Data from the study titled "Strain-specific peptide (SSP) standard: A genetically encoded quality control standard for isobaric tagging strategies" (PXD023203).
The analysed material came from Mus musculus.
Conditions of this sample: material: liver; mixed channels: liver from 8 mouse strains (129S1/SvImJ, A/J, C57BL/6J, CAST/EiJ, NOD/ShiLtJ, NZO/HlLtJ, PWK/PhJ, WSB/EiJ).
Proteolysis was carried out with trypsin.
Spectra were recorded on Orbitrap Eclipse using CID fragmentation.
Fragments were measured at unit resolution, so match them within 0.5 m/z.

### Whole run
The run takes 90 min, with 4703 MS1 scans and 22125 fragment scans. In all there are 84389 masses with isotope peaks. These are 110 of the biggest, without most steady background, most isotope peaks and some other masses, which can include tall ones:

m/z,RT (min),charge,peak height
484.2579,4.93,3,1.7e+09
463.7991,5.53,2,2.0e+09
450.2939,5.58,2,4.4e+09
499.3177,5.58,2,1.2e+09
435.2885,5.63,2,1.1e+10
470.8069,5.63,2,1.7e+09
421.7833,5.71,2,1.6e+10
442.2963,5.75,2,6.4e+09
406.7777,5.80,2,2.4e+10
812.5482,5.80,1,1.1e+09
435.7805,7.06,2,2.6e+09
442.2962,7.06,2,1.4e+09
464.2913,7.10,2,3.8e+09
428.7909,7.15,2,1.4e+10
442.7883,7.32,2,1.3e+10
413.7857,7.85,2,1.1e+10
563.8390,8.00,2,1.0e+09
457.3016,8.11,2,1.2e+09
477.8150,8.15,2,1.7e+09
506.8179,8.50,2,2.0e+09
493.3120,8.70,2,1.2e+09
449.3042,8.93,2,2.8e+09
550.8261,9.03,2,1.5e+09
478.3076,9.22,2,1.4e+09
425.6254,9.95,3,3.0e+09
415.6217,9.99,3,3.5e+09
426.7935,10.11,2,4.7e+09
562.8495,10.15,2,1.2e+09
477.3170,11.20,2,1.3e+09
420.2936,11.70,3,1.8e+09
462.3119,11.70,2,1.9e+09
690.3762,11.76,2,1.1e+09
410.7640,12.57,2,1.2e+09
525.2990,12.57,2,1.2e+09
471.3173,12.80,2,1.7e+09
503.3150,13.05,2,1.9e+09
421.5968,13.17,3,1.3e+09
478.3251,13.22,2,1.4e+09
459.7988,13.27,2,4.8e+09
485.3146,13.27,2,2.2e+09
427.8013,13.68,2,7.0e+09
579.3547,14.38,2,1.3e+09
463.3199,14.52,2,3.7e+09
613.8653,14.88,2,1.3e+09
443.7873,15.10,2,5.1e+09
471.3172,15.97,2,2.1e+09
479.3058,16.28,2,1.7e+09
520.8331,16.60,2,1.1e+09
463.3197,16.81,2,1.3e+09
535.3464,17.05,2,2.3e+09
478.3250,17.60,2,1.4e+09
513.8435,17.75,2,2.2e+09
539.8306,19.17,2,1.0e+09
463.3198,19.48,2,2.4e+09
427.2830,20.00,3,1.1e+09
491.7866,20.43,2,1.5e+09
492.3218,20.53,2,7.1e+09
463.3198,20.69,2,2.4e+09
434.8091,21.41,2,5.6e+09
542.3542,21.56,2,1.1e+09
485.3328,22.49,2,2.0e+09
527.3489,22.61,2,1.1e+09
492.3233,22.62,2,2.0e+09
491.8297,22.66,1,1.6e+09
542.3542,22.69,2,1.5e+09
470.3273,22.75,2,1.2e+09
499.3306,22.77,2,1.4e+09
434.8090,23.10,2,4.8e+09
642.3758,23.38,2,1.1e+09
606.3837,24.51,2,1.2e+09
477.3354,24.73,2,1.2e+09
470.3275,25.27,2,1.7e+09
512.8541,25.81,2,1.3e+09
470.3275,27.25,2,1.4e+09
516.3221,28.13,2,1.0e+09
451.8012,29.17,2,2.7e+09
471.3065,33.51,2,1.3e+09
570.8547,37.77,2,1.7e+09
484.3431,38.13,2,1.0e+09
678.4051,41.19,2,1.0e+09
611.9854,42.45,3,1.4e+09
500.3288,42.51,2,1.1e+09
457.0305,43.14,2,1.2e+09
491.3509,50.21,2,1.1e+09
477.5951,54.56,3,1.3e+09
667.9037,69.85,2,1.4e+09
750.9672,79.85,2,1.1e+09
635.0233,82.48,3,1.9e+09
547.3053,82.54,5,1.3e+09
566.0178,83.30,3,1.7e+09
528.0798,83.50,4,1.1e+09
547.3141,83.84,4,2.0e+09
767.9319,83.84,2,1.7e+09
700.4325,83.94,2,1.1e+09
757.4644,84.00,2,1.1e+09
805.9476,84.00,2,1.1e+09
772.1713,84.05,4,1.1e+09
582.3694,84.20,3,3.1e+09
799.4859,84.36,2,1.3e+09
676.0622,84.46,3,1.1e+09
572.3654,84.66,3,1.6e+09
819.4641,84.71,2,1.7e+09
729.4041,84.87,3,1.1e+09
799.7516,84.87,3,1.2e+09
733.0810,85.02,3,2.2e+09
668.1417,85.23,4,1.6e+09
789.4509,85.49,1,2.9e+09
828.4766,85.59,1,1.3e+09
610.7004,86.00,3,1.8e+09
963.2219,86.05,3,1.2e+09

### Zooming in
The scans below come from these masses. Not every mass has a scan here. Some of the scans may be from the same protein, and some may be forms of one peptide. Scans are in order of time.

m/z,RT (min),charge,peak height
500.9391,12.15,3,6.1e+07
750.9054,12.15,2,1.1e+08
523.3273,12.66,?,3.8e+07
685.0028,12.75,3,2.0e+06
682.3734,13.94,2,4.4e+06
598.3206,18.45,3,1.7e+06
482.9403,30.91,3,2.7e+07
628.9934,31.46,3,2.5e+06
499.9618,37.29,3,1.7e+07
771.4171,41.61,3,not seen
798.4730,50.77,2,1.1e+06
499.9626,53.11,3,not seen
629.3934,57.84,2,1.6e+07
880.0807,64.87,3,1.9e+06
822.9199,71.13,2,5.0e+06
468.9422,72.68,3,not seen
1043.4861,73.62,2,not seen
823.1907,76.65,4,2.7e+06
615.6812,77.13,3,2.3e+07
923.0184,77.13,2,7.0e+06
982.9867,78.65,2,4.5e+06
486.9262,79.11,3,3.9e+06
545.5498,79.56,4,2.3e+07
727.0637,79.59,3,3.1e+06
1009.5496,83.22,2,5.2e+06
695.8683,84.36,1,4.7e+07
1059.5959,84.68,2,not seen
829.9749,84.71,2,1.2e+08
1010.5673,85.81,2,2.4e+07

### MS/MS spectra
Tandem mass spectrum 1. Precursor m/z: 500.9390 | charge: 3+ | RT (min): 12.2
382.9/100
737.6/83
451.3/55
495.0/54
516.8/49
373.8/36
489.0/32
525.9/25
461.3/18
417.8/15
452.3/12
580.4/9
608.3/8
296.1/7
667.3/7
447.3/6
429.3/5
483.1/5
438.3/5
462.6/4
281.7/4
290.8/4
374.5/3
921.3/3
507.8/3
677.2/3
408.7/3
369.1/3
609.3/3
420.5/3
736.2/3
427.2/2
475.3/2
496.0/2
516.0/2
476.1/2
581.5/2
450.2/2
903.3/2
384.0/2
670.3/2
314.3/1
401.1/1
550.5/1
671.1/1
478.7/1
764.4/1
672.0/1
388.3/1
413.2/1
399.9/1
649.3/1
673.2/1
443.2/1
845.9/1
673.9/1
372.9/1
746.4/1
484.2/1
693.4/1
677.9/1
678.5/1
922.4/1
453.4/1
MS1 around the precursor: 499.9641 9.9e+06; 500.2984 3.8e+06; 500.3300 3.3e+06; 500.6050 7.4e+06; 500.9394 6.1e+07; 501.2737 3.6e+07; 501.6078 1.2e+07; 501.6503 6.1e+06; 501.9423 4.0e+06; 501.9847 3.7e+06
Fragment assignments:
- 290.8: y2++
- 369.1: b4++
- 373.8: y4-H2O++
- 382.9: y4++
- 408.7: b5-H2O++
- 417.8: b5++
- 438.3: y5-H2O++
- 447.3: y5++
- 451.3: y1
- 452.3: y1 iso1
- 461.3: b6++
- 475.3: b2-H2O
- 495.0: precursor-H2O+++
- 516.8: b7-H2O++
- 525.9: b7++
- 580.4: y2
- 581.5: y2 iso1
- 608.3: b3
- 609.3: b3 iso1
- 667.3: y3
- 921.3: b6
- 922.4: b6 iso1
Rank 1: [+304.2071]-STDEPSEK[+304.2071], probability 0.98
Protein: Fructose-1,6-bisphosphatase 1 (Fbp1, Q9QXD6)

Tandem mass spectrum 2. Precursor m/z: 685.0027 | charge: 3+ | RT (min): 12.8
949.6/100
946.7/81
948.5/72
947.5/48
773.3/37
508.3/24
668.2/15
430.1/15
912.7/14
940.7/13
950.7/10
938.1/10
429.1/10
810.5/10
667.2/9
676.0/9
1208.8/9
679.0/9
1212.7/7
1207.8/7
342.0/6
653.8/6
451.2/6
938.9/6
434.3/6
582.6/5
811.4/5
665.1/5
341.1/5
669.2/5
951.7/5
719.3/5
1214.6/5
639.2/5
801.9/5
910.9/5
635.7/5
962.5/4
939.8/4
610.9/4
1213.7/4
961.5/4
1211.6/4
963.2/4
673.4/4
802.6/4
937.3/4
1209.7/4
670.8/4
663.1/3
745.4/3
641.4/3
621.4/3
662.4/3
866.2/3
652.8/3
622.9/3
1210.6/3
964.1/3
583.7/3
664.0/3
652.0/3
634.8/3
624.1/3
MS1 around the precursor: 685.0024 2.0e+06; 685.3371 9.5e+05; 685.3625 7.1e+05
Fragment assignments: no assignments
Rank 1: unidentified

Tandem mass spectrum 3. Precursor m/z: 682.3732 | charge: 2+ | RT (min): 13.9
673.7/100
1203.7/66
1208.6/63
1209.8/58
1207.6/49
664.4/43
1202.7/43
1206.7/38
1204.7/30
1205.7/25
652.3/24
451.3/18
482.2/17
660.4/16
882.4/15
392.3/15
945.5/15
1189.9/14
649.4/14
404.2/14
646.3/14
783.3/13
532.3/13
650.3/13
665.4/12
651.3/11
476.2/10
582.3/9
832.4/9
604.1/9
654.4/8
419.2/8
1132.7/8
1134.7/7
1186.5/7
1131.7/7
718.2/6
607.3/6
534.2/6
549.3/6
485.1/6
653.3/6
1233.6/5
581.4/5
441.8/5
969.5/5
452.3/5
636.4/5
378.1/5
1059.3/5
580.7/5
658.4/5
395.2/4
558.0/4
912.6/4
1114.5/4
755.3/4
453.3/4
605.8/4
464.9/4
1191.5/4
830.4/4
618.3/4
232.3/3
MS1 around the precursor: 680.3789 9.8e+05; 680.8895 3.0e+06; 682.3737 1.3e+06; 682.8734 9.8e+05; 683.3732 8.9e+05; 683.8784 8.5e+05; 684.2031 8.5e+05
Fragment assignments:
- 378.1: y3-NH3
- 392.3: b4++
- 395.2: y3
- 419.2: b1
- 482.2: y4
- 532.3: b2
- 581.4: y5
- 618.3: a3
- 646.3: b3
- 673.7: precursor-H2O++
- 718.2: y6
- 783.3: b4
- 832.4: y7
- 882.4: b5
- 945.5: y8
- 969.5: b6
- 1114.5: b7-H2O
Rank 1: [+304.2071]-NLNHVSYGR, probability 0.99
Protein: Glutamate dehydrogenase 1, mitochondrial (Glud1, P26443)

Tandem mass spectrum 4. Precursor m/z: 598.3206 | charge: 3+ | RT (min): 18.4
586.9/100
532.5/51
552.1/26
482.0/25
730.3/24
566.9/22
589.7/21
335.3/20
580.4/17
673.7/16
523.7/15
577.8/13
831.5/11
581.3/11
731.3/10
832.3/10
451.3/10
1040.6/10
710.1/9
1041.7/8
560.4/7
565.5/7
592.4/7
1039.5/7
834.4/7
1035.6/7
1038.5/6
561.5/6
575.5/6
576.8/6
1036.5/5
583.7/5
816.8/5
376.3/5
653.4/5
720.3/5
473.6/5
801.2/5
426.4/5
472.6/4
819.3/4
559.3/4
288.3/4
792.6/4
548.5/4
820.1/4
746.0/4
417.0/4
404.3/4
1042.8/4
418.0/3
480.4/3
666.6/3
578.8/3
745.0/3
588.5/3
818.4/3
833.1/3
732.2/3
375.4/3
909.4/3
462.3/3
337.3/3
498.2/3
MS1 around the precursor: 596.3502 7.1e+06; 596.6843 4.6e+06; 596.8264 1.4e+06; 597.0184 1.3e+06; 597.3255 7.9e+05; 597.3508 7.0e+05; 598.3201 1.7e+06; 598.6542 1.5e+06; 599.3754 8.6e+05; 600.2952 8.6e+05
Fragment assignments:
- 288.3: y2
- 375.4: y3
- 376.3: a1
- 404.3: b1
- 462.3: y4
- 480.4: y9++
- 482.0: b7++
- 532.5: b8++
- 552.1: b9-H2O++
- 710.1: b12++
- 720.3: b5
- 730.3: y7
- 731.3: y7 iso1
- 831.5: y8
- 834.4: b6
Rank 1: [+304.2071]-VTTGGNQTGPNSSIR, probability 0.90
Protein: Mitochondrial antiviral-signaling protein (Mavs, Q8VCF0)

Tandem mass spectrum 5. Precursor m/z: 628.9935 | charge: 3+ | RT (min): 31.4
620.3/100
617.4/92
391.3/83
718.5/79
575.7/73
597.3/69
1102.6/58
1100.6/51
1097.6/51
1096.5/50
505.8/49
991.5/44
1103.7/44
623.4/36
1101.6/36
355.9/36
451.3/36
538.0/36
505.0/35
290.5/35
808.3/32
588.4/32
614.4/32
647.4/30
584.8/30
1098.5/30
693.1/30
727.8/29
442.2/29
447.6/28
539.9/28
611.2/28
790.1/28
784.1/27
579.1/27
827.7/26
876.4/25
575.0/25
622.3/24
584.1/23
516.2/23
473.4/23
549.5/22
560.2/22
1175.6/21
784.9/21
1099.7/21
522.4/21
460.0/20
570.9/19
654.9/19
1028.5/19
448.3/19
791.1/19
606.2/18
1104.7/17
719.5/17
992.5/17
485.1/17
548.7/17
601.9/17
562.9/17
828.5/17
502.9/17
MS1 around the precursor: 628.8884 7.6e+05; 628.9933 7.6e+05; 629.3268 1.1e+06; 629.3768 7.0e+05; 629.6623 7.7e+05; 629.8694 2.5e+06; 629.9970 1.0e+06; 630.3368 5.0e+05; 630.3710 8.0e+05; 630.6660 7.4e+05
Fragment assignments:
- 290.5: b2++
- 355.9: b3++
- 391.3: b4++
- 442.2: b1
- 539.9: b7-H2O++
- 548.7: b7++
- 560.2: y5
- 584.8: b8++
- 588.4: y12++
- 623.4: precursor-H2O+++
- 647.4: y6
- 718.5: y7
- 719.5: y7 iso1
- 727.8: b11++
- 784.1: b12++
- 827.7: b13++
- 876.4: y9
- 991.5: y10
- 992.5: y10 iso1
- 1096.5: b7
- 1175.6: y12
Rank 1: [+304.2071]-HHMALDSAASQLSGR, probability 0.99
Protein: Receptor expression-enhancing protein 6 (Reep6, Q9JM62)

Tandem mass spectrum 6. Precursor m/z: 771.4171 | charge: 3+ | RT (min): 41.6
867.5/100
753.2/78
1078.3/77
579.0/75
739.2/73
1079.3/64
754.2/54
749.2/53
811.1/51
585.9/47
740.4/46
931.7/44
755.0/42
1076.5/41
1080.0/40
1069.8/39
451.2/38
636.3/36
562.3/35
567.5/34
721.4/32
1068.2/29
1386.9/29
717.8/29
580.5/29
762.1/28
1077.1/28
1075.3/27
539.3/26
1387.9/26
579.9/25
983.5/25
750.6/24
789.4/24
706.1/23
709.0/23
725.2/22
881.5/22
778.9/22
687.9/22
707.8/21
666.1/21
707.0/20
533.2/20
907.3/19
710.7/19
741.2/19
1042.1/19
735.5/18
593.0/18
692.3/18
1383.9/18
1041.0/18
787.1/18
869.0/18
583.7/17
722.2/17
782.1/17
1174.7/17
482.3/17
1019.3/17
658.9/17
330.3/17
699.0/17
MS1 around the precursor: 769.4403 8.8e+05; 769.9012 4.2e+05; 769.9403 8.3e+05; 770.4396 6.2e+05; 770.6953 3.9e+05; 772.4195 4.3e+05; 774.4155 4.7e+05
Fragment assignments:
- 451.2: y1
- 579.0: y2
- 579.9: y2 iso1
- 585.9: b8++
- 636.3: b9++
- 692.3: y3
- 717.8: b10++
- 749.2: y4
- 782.1: b11++
- 811.1: b12++
- 867.5: b13++
- 931.7: b14++
Rank 1: [+304.2071]-RPQ[+0.9840]PEEGATYEGIQK[+304.2071], probability 0.60; else [+304.2071]-R[+0.9840]PQPEEGATYEGIQK[+304.2071], probability 0.25
Localization is not certain.
Protein: Cytosolic 10-formyltetrahydrofolate dehydrogenase (Aldh1l1, Q8R0Y6)

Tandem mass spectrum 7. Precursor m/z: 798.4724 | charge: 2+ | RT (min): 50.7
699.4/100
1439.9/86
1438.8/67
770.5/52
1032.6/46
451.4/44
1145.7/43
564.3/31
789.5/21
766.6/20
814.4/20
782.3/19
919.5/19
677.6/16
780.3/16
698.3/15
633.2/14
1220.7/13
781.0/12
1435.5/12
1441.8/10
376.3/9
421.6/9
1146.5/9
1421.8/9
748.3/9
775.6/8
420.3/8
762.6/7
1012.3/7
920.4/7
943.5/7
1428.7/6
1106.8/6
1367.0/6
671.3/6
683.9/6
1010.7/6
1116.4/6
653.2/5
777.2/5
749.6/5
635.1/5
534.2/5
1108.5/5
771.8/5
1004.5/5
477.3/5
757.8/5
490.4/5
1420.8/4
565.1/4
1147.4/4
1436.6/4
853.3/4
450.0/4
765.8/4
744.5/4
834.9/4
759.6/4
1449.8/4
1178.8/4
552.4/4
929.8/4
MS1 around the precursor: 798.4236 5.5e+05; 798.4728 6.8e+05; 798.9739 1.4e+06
Fragment assignments:
- 376.3: b1
- 451.4: y1
- 490.4: b2
- 564.3: y2
- 565.1: y2 iso1
- 653.2: b3
- 677.6: y3
- 782.3: b4
- 789.5: precursor-H2O++
- 814.4: y4
- 919.5: b5
- 920.4: b5 iso1
- 943.5: y5
- 1004.5: a6
- 1032.6: b6
- 1106.8: y6
- 1145.7: b7
- 1146.5: b7 iso1
- 1220.7: y7
Rank 1: [+304.2071]-ANYEHIIK[+304.2071], probability 0.99
Protein: Amine sulfotransferase (Sult3a1, O35403)

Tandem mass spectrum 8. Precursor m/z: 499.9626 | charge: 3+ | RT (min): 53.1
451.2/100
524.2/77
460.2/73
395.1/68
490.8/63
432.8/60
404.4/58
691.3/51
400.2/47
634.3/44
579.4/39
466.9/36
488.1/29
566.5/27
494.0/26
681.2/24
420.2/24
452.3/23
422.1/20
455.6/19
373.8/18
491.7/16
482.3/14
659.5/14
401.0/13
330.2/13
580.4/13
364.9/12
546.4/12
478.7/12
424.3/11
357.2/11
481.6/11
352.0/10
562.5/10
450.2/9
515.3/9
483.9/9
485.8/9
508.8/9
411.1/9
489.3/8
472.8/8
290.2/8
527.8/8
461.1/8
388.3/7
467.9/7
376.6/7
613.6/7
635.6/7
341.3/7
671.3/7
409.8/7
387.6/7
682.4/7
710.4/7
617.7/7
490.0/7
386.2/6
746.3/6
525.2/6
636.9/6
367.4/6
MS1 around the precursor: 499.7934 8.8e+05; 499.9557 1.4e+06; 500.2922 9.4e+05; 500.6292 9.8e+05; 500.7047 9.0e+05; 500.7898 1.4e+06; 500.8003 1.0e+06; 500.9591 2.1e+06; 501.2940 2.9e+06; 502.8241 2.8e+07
Fragment assignments:
- 373.8: b4++
- 376.6: y4++
- 400.2: b5-H2O++
- 420.2: y5++
- 451.2: y1
- 452.3: y1 iso1
- 466.9: b6++
- 524.2: b7++
- 546.4: b2
- 566.5: y2
- 659.5: b3
- 681.2: y3
- 746.3: b4
Rank 1: [+304.2071]-QILSADDK[+304.2071], probability 0.99
Protein: Serine-threonine kinase receptor-associated protein (Strap, Q9Z1Z2)

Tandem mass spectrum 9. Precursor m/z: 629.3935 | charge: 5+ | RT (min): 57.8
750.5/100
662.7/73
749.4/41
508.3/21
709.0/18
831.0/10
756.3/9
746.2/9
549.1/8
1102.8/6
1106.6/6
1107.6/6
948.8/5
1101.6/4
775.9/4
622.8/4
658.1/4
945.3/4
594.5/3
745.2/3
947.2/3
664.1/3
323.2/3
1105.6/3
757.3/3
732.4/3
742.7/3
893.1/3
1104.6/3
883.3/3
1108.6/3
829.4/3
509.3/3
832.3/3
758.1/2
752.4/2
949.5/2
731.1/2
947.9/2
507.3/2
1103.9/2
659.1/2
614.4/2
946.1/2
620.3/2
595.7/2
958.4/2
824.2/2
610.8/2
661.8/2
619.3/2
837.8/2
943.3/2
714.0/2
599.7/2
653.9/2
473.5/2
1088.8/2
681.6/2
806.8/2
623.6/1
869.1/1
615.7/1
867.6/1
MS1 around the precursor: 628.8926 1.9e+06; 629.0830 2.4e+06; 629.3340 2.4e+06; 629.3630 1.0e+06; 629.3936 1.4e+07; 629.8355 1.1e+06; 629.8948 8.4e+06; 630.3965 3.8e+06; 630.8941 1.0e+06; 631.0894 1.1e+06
Fragment assignments: no assignments
Rank 1: unassigned

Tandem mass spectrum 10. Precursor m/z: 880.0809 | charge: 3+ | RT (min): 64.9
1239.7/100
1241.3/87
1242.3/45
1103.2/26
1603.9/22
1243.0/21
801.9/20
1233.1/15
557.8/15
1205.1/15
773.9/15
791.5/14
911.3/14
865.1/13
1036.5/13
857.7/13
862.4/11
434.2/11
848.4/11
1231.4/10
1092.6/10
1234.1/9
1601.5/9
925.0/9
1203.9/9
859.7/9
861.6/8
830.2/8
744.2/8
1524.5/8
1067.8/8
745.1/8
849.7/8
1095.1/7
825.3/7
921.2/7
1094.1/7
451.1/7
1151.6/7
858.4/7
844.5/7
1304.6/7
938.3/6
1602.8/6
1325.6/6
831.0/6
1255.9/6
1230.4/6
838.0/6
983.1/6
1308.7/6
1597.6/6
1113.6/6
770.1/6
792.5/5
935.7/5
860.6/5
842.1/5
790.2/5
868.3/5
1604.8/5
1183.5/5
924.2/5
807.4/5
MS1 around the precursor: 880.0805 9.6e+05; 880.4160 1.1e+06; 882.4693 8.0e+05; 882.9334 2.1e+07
Fragment assignments:
- 434.2: b1
- 451.1: y1
- 744.2: y10++
- 773.9: b11++
- 791.5: y4
- 792.5: y4 iso1
- 801.9: y11++
- 830.2: b12++
- 859.7: y12++
- 865.1: b13-H2O++
- 1036.5: b7
- 1067.8: y16++
- 1092.6: y7
- 1103.2: y17++
- 1151.6: b8
- 1602.8: y11
Rank 1: [+304.2071]-EAGVEMDDEEDLSTPNEK[+304.2071] with a sodium ion in place of a proton (+21.982 Da) (unlocalised), probability 0.90
Protein: Aspartate--tRNA ligase, cytoplasmic (Dars1, Q922B2)

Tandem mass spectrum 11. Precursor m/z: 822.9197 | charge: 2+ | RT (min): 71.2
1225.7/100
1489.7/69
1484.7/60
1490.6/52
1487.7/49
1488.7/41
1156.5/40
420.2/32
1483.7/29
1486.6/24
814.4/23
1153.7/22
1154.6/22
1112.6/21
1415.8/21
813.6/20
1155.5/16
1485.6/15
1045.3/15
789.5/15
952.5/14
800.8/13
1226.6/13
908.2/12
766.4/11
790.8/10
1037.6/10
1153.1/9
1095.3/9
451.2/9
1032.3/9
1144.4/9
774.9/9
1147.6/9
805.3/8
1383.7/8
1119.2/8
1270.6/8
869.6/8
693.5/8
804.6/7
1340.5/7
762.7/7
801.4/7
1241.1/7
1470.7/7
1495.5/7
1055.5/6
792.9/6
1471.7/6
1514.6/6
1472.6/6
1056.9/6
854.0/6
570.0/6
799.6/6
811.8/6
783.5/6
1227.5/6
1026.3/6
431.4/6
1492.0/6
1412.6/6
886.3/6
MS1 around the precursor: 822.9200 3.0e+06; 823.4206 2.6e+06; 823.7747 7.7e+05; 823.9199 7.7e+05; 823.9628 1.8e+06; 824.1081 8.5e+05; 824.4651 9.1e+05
Fragment assignments:
- 420.2: b1
- 693.5: b3
- 908.2: b5
- 952.5: y8
- 1037.6: b6-H2O
- 1055.5: b6
- 1112.6: y9
- 1156.5: b7
- 1225.7: y10
- 1226.6: y10 iso1
- 1270.6: b8
- 1383.7: b9
- 1470.7: b10
- 1471.7: b10 iso1
Rank 1: [+304.2071]-DIC[+57.0215]QSFTNLSR, probability 0.99
Protein: Cytochrome P450 2C54 (Cyp2c54, Q6XVG2)

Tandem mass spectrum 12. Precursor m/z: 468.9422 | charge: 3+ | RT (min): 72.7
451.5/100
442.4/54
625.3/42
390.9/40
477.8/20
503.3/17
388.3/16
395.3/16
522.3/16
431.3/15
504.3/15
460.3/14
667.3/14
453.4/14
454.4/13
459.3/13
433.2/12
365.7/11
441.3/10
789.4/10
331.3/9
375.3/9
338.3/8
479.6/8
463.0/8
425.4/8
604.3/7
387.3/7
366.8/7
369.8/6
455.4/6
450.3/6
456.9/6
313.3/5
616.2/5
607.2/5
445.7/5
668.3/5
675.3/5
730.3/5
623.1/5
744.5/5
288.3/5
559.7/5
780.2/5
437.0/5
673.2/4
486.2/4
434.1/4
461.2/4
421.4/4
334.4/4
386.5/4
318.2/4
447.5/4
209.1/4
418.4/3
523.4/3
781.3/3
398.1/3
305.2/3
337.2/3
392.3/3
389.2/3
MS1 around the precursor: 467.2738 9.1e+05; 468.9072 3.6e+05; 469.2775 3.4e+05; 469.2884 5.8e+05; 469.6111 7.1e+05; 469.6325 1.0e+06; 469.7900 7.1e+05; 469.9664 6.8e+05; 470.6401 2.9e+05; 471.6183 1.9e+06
Fragment assignments:
- 288.3: y2
- 337.2: y6++
- 365.7: y7++
- 375.3: y3
- 395.3: b6++
- 418.4: b1
- 451.5: b7++
- 503.3: y4
- 604.3: b3
- 675.3: b4
- 730.3: y7
- 789.4: b6
Rank 1: [+304.2071]-LDAAGGLQSLR, probability 0.90
Protein: Aspartate dehydrogenase domain-containing protein (Aspdh, Q9DCQ2)

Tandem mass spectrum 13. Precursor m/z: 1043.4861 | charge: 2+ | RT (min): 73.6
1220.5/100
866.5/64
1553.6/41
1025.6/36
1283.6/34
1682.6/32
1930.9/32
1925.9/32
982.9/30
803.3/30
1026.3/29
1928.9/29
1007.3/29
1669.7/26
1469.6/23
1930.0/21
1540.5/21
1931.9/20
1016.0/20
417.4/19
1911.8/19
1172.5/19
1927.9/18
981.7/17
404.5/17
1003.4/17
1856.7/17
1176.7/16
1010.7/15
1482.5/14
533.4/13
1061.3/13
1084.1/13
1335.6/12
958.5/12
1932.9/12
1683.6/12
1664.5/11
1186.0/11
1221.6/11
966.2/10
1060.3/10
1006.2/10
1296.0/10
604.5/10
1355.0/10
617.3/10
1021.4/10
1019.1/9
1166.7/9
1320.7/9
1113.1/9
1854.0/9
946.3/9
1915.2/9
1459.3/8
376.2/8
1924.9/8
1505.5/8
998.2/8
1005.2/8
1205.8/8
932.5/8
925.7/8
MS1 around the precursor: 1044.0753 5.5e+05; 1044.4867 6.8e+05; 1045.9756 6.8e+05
Fragment assignments:
- 376.2: a1
- 404.5: b1
- 417.4: y4
- 533.4: b2
- 604.5: b3
- 617.3: y6
- 803.3: y7
- 866.5: b5
- 932.5: y8
- 1026.3: b6
- 1060.3: y9
- 1220.5: y10
- 1221.6: y10 iso1
- 1283.6: b8
- 1335.6: y11
- 1469.6: b9
- 1482.5: y12
- 1540.5: b10
- 1553.6: y13
- 1669.7: b11
- 1682.6: y14
- 1683.6: y14 iso1
- 1911.8: b14
Rank 1: [+304.2071]-VEAFDC[+57.0215]QEWAEGQGR, probability 0.99
Protein: Acetyl-coenzyme A thioesterase (Acot12, Q9DBK0)

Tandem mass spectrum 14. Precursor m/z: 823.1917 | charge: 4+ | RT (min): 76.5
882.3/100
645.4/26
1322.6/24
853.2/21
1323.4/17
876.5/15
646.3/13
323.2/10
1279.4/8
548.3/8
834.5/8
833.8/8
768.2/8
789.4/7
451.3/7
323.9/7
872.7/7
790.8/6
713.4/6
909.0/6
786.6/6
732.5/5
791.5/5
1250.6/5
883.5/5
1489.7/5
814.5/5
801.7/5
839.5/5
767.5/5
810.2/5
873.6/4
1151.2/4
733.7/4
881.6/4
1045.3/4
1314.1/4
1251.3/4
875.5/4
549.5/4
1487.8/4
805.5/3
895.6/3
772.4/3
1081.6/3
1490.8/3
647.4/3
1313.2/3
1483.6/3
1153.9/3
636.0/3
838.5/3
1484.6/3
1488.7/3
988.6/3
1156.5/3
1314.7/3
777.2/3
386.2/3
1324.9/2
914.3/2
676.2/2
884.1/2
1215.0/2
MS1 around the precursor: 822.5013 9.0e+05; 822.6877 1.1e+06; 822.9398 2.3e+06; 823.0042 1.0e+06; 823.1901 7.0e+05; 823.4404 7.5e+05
Fragment assignments:
- 323.2: y3++
- 451.3: y1
- 548.3: y2
- 549.5: y2 iso1
- 645.4: y3
- 646.3: y3 iso1
- 732.5: y4
- 772.4: y5-NH3
- 789.4: y5
- 876.5: b20-H2O+++
- 882.3: b20+++
- 988.6: y8
- 1251.3: b18++
- 1279.4: b19++
Rank 1: [+304.2071]-VGEVCHITCK[+304.2071]PEYAYGAAGSPPK[+304.2071], probability 0.99
Protein: Peptidyl-prolyl cis-trans isomerase FKBP4 (Fkbp4, P30416)

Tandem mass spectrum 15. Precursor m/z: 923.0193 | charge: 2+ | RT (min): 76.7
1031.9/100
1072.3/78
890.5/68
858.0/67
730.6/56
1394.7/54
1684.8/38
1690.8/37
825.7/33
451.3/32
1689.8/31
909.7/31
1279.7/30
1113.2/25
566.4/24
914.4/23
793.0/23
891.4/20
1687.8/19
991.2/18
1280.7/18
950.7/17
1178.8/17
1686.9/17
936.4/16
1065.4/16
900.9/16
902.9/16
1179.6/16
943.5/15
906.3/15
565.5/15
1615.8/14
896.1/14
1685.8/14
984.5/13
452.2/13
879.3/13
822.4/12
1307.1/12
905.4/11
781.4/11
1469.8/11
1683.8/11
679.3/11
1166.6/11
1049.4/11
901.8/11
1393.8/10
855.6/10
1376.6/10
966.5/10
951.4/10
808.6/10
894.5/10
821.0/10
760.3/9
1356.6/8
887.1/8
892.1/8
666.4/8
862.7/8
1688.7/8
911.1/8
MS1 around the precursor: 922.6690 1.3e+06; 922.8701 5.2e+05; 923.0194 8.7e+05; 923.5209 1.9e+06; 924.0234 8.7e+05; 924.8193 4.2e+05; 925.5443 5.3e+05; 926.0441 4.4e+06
Fragment assignments:
- 451.3: y1
- 565.5: b2
- 566.4: y2
- 666.4: b3
- 679.3: y3
- 894.5: b5
- 951.4: y6
- 1065.4: y7
- 1166.6: b8
- 1179.6: y8
- 1279.7: b9
- 1280.7: y9
- 1376.6: b10-H2O or y10-NH3
- 1393.8: y10
- 1394.7: b10
Rank 1: [+304.2071]-FLTNNNSAIDK[+304.2071], probability 0.99
Protein: Cytochrome P450 1A2 (Cyp1a2, P00186)

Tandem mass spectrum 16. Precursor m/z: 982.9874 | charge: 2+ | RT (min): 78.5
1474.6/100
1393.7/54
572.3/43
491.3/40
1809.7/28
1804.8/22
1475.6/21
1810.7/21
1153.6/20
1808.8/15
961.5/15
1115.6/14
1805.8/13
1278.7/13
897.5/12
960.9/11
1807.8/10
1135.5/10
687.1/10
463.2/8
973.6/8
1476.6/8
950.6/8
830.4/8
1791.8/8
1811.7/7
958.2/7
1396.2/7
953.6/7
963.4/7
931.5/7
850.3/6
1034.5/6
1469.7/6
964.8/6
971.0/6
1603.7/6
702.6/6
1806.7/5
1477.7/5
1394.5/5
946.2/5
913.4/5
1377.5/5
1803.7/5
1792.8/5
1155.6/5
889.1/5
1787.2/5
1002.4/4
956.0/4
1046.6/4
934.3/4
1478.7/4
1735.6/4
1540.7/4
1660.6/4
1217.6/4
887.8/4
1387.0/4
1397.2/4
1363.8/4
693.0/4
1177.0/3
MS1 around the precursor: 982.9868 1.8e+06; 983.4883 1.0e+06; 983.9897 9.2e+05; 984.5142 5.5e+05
Fragment assignments:
- 463.2: a2
- 491.3: b2
- 572.3: y4
- 687.1: y5
- 830.4: b6
- 850.3: y6
- 913.4: b7-H2O
- 931.5: b7
- 963.4: y7
- 1002.4: b8
- 1034.5: y8
- 1115.6: b9
- 1135.5: y9
- 1278.7: b10
- 1393.7: b11
- 1394.5: b11 iso1
- 1474.6: y13
- 1475.6: y13 iso1
- 1540.7: b12
- 1603.7: y14
Rank 1: [+304.2071]-GEPGGQTALYDFYSR, probability 0.99
Protein: Phenazine biosynthesis-like domain-containing protein 2 (Pbld2, Q9CXN7)

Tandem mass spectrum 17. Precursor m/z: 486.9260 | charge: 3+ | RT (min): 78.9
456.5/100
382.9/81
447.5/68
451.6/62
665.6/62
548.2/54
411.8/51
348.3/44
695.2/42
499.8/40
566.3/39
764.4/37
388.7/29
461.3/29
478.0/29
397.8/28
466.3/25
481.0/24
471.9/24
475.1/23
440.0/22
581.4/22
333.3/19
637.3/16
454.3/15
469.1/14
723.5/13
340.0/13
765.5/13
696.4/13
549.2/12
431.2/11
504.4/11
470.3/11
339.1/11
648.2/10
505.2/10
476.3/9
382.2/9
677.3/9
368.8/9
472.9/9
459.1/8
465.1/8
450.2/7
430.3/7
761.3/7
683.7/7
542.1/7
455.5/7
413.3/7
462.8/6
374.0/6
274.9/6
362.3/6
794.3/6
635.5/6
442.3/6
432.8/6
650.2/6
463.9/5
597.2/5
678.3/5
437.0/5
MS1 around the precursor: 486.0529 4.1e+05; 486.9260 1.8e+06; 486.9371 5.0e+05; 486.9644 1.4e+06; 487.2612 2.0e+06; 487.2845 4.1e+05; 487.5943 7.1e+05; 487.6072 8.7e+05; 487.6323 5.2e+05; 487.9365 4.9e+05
Fragment assignments:
- 348.3: y6++
- 362.3: b1
- 382.9: b5++
- 397.8: y7++
- 447.5: y8++ or b6-H2O++
- 456.5: b6++
- 481.0: precursor-H2O+++
- 499.8: b7++
- 548.2: y5
- 566.3: b3
- 637.3: a4
- 695.2: y6
- 696.4: y6 iso1
- 764.4: b5
- 765.5: b5 iso1
- 794.3: y7
Rank 1: [+304.2071]-GFGVVFSN[+0.9840]GNR, probability 0.75; else [+304.2071]-GFGVVFSNGN[+0.9840]R, probability 0.20
Localization is not certain.
Protein: Cytochrome P450 2C29 (Cyp2c29, Q64458)

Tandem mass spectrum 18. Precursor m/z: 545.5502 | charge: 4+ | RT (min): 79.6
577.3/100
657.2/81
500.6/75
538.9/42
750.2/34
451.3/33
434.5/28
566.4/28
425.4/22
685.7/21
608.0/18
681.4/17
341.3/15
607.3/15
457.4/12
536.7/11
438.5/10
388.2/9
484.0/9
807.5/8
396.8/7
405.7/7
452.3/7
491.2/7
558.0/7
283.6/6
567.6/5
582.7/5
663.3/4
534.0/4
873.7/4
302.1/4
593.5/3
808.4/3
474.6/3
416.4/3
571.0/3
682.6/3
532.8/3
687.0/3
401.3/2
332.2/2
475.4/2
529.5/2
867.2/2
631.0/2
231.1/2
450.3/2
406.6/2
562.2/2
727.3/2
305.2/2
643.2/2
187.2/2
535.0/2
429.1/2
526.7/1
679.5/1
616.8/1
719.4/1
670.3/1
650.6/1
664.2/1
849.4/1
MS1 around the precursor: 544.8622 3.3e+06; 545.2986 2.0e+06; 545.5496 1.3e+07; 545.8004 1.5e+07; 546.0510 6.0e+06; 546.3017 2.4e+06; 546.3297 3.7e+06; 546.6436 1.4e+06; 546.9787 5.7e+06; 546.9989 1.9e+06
Fragment assignments:
- 341.3: y3++
- 434.5: y5++
- 438.5: b9+++
- 451.3: y1
- 452.3: y1 iso1
- 457.4: b10+++
- 484.0: y6++
- 500.6: b11+++
- 538.9: b12+++
- 558.0: b7++
- 566.4: y2
- 567.6: y2 iso1
- 577.3: b13+++
- 607.3: b8++ or y8++
- 657.2: b9++
- 681.4: y3
- 682.6: y3 iso1
- 685.7: b10++
- 750.2: b11++
- 807.5: b12++
Rank 1: [+304.2071]-AHGHFLFVVGEDDK[+304.2071], probability 0.99
Protein: Bile acid-CoA:amino acid N-acyltransferase (Baat, Q91X34)

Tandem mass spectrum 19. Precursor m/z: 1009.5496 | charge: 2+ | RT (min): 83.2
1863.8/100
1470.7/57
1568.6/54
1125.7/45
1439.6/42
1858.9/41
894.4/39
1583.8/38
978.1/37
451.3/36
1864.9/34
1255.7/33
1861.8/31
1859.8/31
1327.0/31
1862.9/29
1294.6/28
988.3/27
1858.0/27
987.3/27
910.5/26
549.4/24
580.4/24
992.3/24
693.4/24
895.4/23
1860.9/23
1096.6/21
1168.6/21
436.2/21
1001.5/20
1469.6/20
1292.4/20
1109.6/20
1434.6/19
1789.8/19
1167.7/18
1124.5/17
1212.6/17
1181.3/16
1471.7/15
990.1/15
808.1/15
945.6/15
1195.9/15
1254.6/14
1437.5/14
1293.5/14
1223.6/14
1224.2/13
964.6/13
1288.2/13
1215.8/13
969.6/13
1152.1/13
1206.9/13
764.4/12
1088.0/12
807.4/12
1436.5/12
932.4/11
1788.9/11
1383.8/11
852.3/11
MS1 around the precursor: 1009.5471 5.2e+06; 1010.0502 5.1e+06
Fragment assignments:
- 436.2: b1
- 451.3: y1
- 549.4: b2
- 580.4: y2
- 693.4: y3
- 764.4: b4
- 807.4: y4
- 894.4: y5
- 895.4: y5 iso1
- 1096.6: a7
- 1124.5: b7
- 1167.7: y7
- 1254.6: y8
- 1469.6: y10
Rank 1: [+304.2071]-MISQSC[+57.0215]LSNIEK[+304.2071], probability 0.90
Protein: Sulfotransferase 2A8 (Sult2a8, Q8BGL3)

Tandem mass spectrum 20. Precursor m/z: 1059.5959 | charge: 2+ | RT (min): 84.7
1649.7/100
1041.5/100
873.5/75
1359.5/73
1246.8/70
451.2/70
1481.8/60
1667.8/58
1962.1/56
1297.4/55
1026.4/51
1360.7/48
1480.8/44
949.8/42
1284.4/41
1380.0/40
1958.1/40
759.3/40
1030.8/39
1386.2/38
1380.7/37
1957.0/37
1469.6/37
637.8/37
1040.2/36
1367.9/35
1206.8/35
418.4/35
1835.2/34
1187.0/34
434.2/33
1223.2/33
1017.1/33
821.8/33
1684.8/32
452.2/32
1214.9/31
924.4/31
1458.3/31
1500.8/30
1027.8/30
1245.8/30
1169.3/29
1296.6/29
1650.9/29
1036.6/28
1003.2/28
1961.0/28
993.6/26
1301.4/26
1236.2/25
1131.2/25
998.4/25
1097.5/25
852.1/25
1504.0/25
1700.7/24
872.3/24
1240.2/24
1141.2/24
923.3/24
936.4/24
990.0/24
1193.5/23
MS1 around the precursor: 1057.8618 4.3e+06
Fragment assignments:
- 418.4: b1
- 451.2: y1
- 924.4: b5
- 936.4: y6
- 1297.4: b8
- 1481.8: b10
- 1667.8: b12
- 1700.7: y12
Rank 1: [+304.2071]-IYTLEEQ[+0.9840]DAISVK[+304.2071], probability 0.75; else [+304.2071]-IYTLEEQDAISVK[+304.2071] as its M+1 isotope, probability 0.20
Either deamidation, or the instrument picked a heavier isotope.
Protein: Acetyl-coenzyme A thioesterase (Acot12, Q9DBK0)

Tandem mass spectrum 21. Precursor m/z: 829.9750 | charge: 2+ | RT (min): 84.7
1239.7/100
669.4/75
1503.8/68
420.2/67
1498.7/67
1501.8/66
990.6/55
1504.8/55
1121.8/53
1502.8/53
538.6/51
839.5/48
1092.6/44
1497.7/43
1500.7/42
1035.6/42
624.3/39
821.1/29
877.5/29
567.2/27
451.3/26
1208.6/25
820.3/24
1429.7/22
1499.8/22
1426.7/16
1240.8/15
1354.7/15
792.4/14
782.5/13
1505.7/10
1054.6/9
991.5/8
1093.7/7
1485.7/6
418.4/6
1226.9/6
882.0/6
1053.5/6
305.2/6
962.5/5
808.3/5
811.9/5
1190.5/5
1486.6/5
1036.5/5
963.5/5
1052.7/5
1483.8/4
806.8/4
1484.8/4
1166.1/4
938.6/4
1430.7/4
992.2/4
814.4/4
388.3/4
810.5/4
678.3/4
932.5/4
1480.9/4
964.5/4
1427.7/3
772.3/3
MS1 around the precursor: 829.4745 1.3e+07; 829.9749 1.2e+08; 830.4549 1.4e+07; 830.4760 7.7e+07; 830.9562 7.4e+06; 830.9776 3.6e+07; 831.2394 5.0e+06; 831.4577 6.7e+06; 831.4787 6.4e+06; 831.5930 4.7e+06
Fragment assignments:
- 420.2: b1
- 451.3: y1
- 567.2: b2
- 624.3: b3
- 669.4: y3
- 782.5: y4
- 792.4: a5
- 820.3: b5
- 821.1: precursor-H2O++
- 839.5: y5
- 877.5: b6
- 938.6: y6
- 962.5: a7
- 990.6: b7
- 991.5: b7 iso1
- 1035.6: y7
- 1036.5: y7 iso1
- 1092.6: y8
- 1208.6: b9
- 1239.7: y9
- 1240.8: y9 iso1
Rank 1: [+304.2071]-DFGPVGIMSK[+304.2071], probability 0.99
Protein: Cytochrome P450 3A11 (Cyp3a11, Q64459)

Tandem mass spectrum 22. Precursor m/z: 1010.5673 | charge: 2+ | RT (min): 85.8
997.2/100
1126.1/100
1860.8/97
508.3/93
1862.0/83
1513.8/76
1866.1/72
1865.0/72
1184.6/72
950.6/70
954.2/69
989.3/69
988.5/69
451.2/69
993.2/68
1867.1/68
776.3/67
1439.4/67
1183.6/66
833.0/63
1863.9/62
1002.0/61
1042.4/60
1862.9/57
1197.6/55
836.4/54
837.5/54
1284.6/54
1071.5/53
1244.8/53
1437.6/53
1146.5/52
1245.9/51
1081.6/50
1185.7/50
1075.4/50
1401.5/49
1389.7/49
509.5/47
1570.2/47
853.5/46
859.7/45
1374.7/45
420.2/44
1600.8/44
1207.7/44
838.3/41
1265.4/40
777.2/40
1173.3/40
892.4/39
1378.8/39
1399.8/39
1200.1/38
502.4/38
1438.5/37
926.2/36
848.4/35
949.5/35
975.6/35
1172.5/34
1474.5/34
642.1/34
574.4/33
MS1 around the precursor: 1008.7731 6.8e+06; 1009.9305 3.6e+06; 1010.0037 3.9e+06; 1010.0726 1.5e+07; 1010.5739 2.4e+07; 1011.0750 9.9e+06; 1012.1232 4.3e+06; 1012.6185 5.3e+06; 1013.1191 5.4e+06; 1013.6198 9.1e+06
Fragment assignments:
- 420.2: b1
- 451.2: y1
- 508.3: y2
- 776.3: b4
- 777.2: b4 iso1
- 837.5: y5
- 950.6: y6
- 1183.6: b7
- 1244.8: y8
- 1245.9: y8 iso1
- 1284.6: b8
- 1399.8: b9
- 1600.8: y11
Rank 1: [+304.2071]-DNLEFFLTN[+0.9840]LGK[+304.2071], probability 0.75; else [+304.2071]-DN[+0.9840]LEFFLTNLGK[+304.2071], probability 0.15; else something else, probability 0.10
Localization is not certain.
Protein: Fatty acid synthase (Fasn, P19096)

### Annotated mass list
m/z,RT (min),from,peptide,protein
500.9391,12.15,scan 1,[+304.2071]-STDEPSEK[+304.2071],Fbp1
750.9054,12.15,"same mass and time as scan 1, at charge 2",[+304.2071]-STDEPSEK[+304.2071],Fbp1
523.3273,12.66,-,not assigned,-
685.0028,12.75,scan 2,not assigned,-
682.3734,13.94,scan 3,[+304.2071]-NLNHVSYGR,Glud1
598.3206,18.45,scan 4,[+304.2071]-VTTGGNQTGPNSSIR,Mavs
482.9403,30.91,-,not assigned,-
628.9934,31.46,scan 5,[+304.2071]-HHMALDSAASQLSGR,Reep6
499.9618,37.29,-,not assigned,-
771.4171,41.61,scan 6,[+304.2071]-RPQ[+0.9840]PEEGATYEGIQK[+304.2071] (site uncertain),Aldh1l1
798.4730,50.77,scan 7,[+304.2071]-ANYEHIIK[+304.2071],Sult3a1
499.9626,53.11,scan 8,[+304.2071]-QILSADDK[+304.2071],Strap
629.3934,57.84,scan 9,not assigned,-
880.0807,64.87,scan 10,[+304.2071]-EAGVEMDDEEDLSTPNEK[+304.2071] with a sodium ion in place of a proton (+21.982 Da); the site is not settled,Dars1
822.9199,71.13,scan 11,[+304.2071]-DIC[+57.0215]QSFTNLSR,Cyp2c54
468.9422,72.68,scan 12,[+304.2071]-LDAAGGLQSLR,Aspdh
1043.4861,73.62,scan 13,[+304.2071]-VEAFDC[+57.0215]QEWAEGQGR,Acot12
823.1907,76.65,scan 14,[+304.2071]-VGEVCHITCK[+304.2071]PEYAYGAAGSPPK[+304.2071],Fkbp4
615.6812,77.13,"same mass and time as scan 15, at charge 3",[+304.2071]-FLTNNNSAIDK[+304.2071],Cyp1a2
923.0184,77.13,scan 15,[+304.2071]-FLTNNNSAIDK[+304.2071],Cyp1a2
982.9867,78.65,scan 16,[+304.2071]-GEPGGQTALYDFYSR,Pbld2
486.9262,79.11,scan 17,[+304.2071]-GFGVVFSN[+0.9840]GNR (site uncertain),Cyp2c29
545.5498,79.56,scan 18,[+304.2071]-AHGHFLFVVGEDDK[+304.2071],Baat
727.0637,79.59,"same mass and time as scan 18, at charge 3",[+304.2071]-AHGHFLFVVGEDDK[+304.2071],Baat
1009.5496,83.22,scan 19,[+304.2071]-MISQSC[+57.0215]LSNIEK[+304.2071],Sult2a8
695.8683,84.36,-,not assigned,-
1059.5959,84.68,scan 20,[+304.2071]-IYTLEEQ[+0.9840]DAISVK[+304.2071] (uncertain),Acot12
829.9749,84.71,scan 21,[+304.2071]-DFGPVGIMSK[+304.2071],Cyp3a11
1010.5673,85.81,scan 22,[+304.2071]-DNLEFFLTN[+0.9840]LGK[+304.2071] (site uncertain),Fasn

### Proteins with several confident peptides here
- Scans 13 and 20: 2 peptides of Acetyl-coenzyme A thioesterase (Acot12, Q9DBK0). These scans cover residues 266-280 and 380-392 of its 556 residues.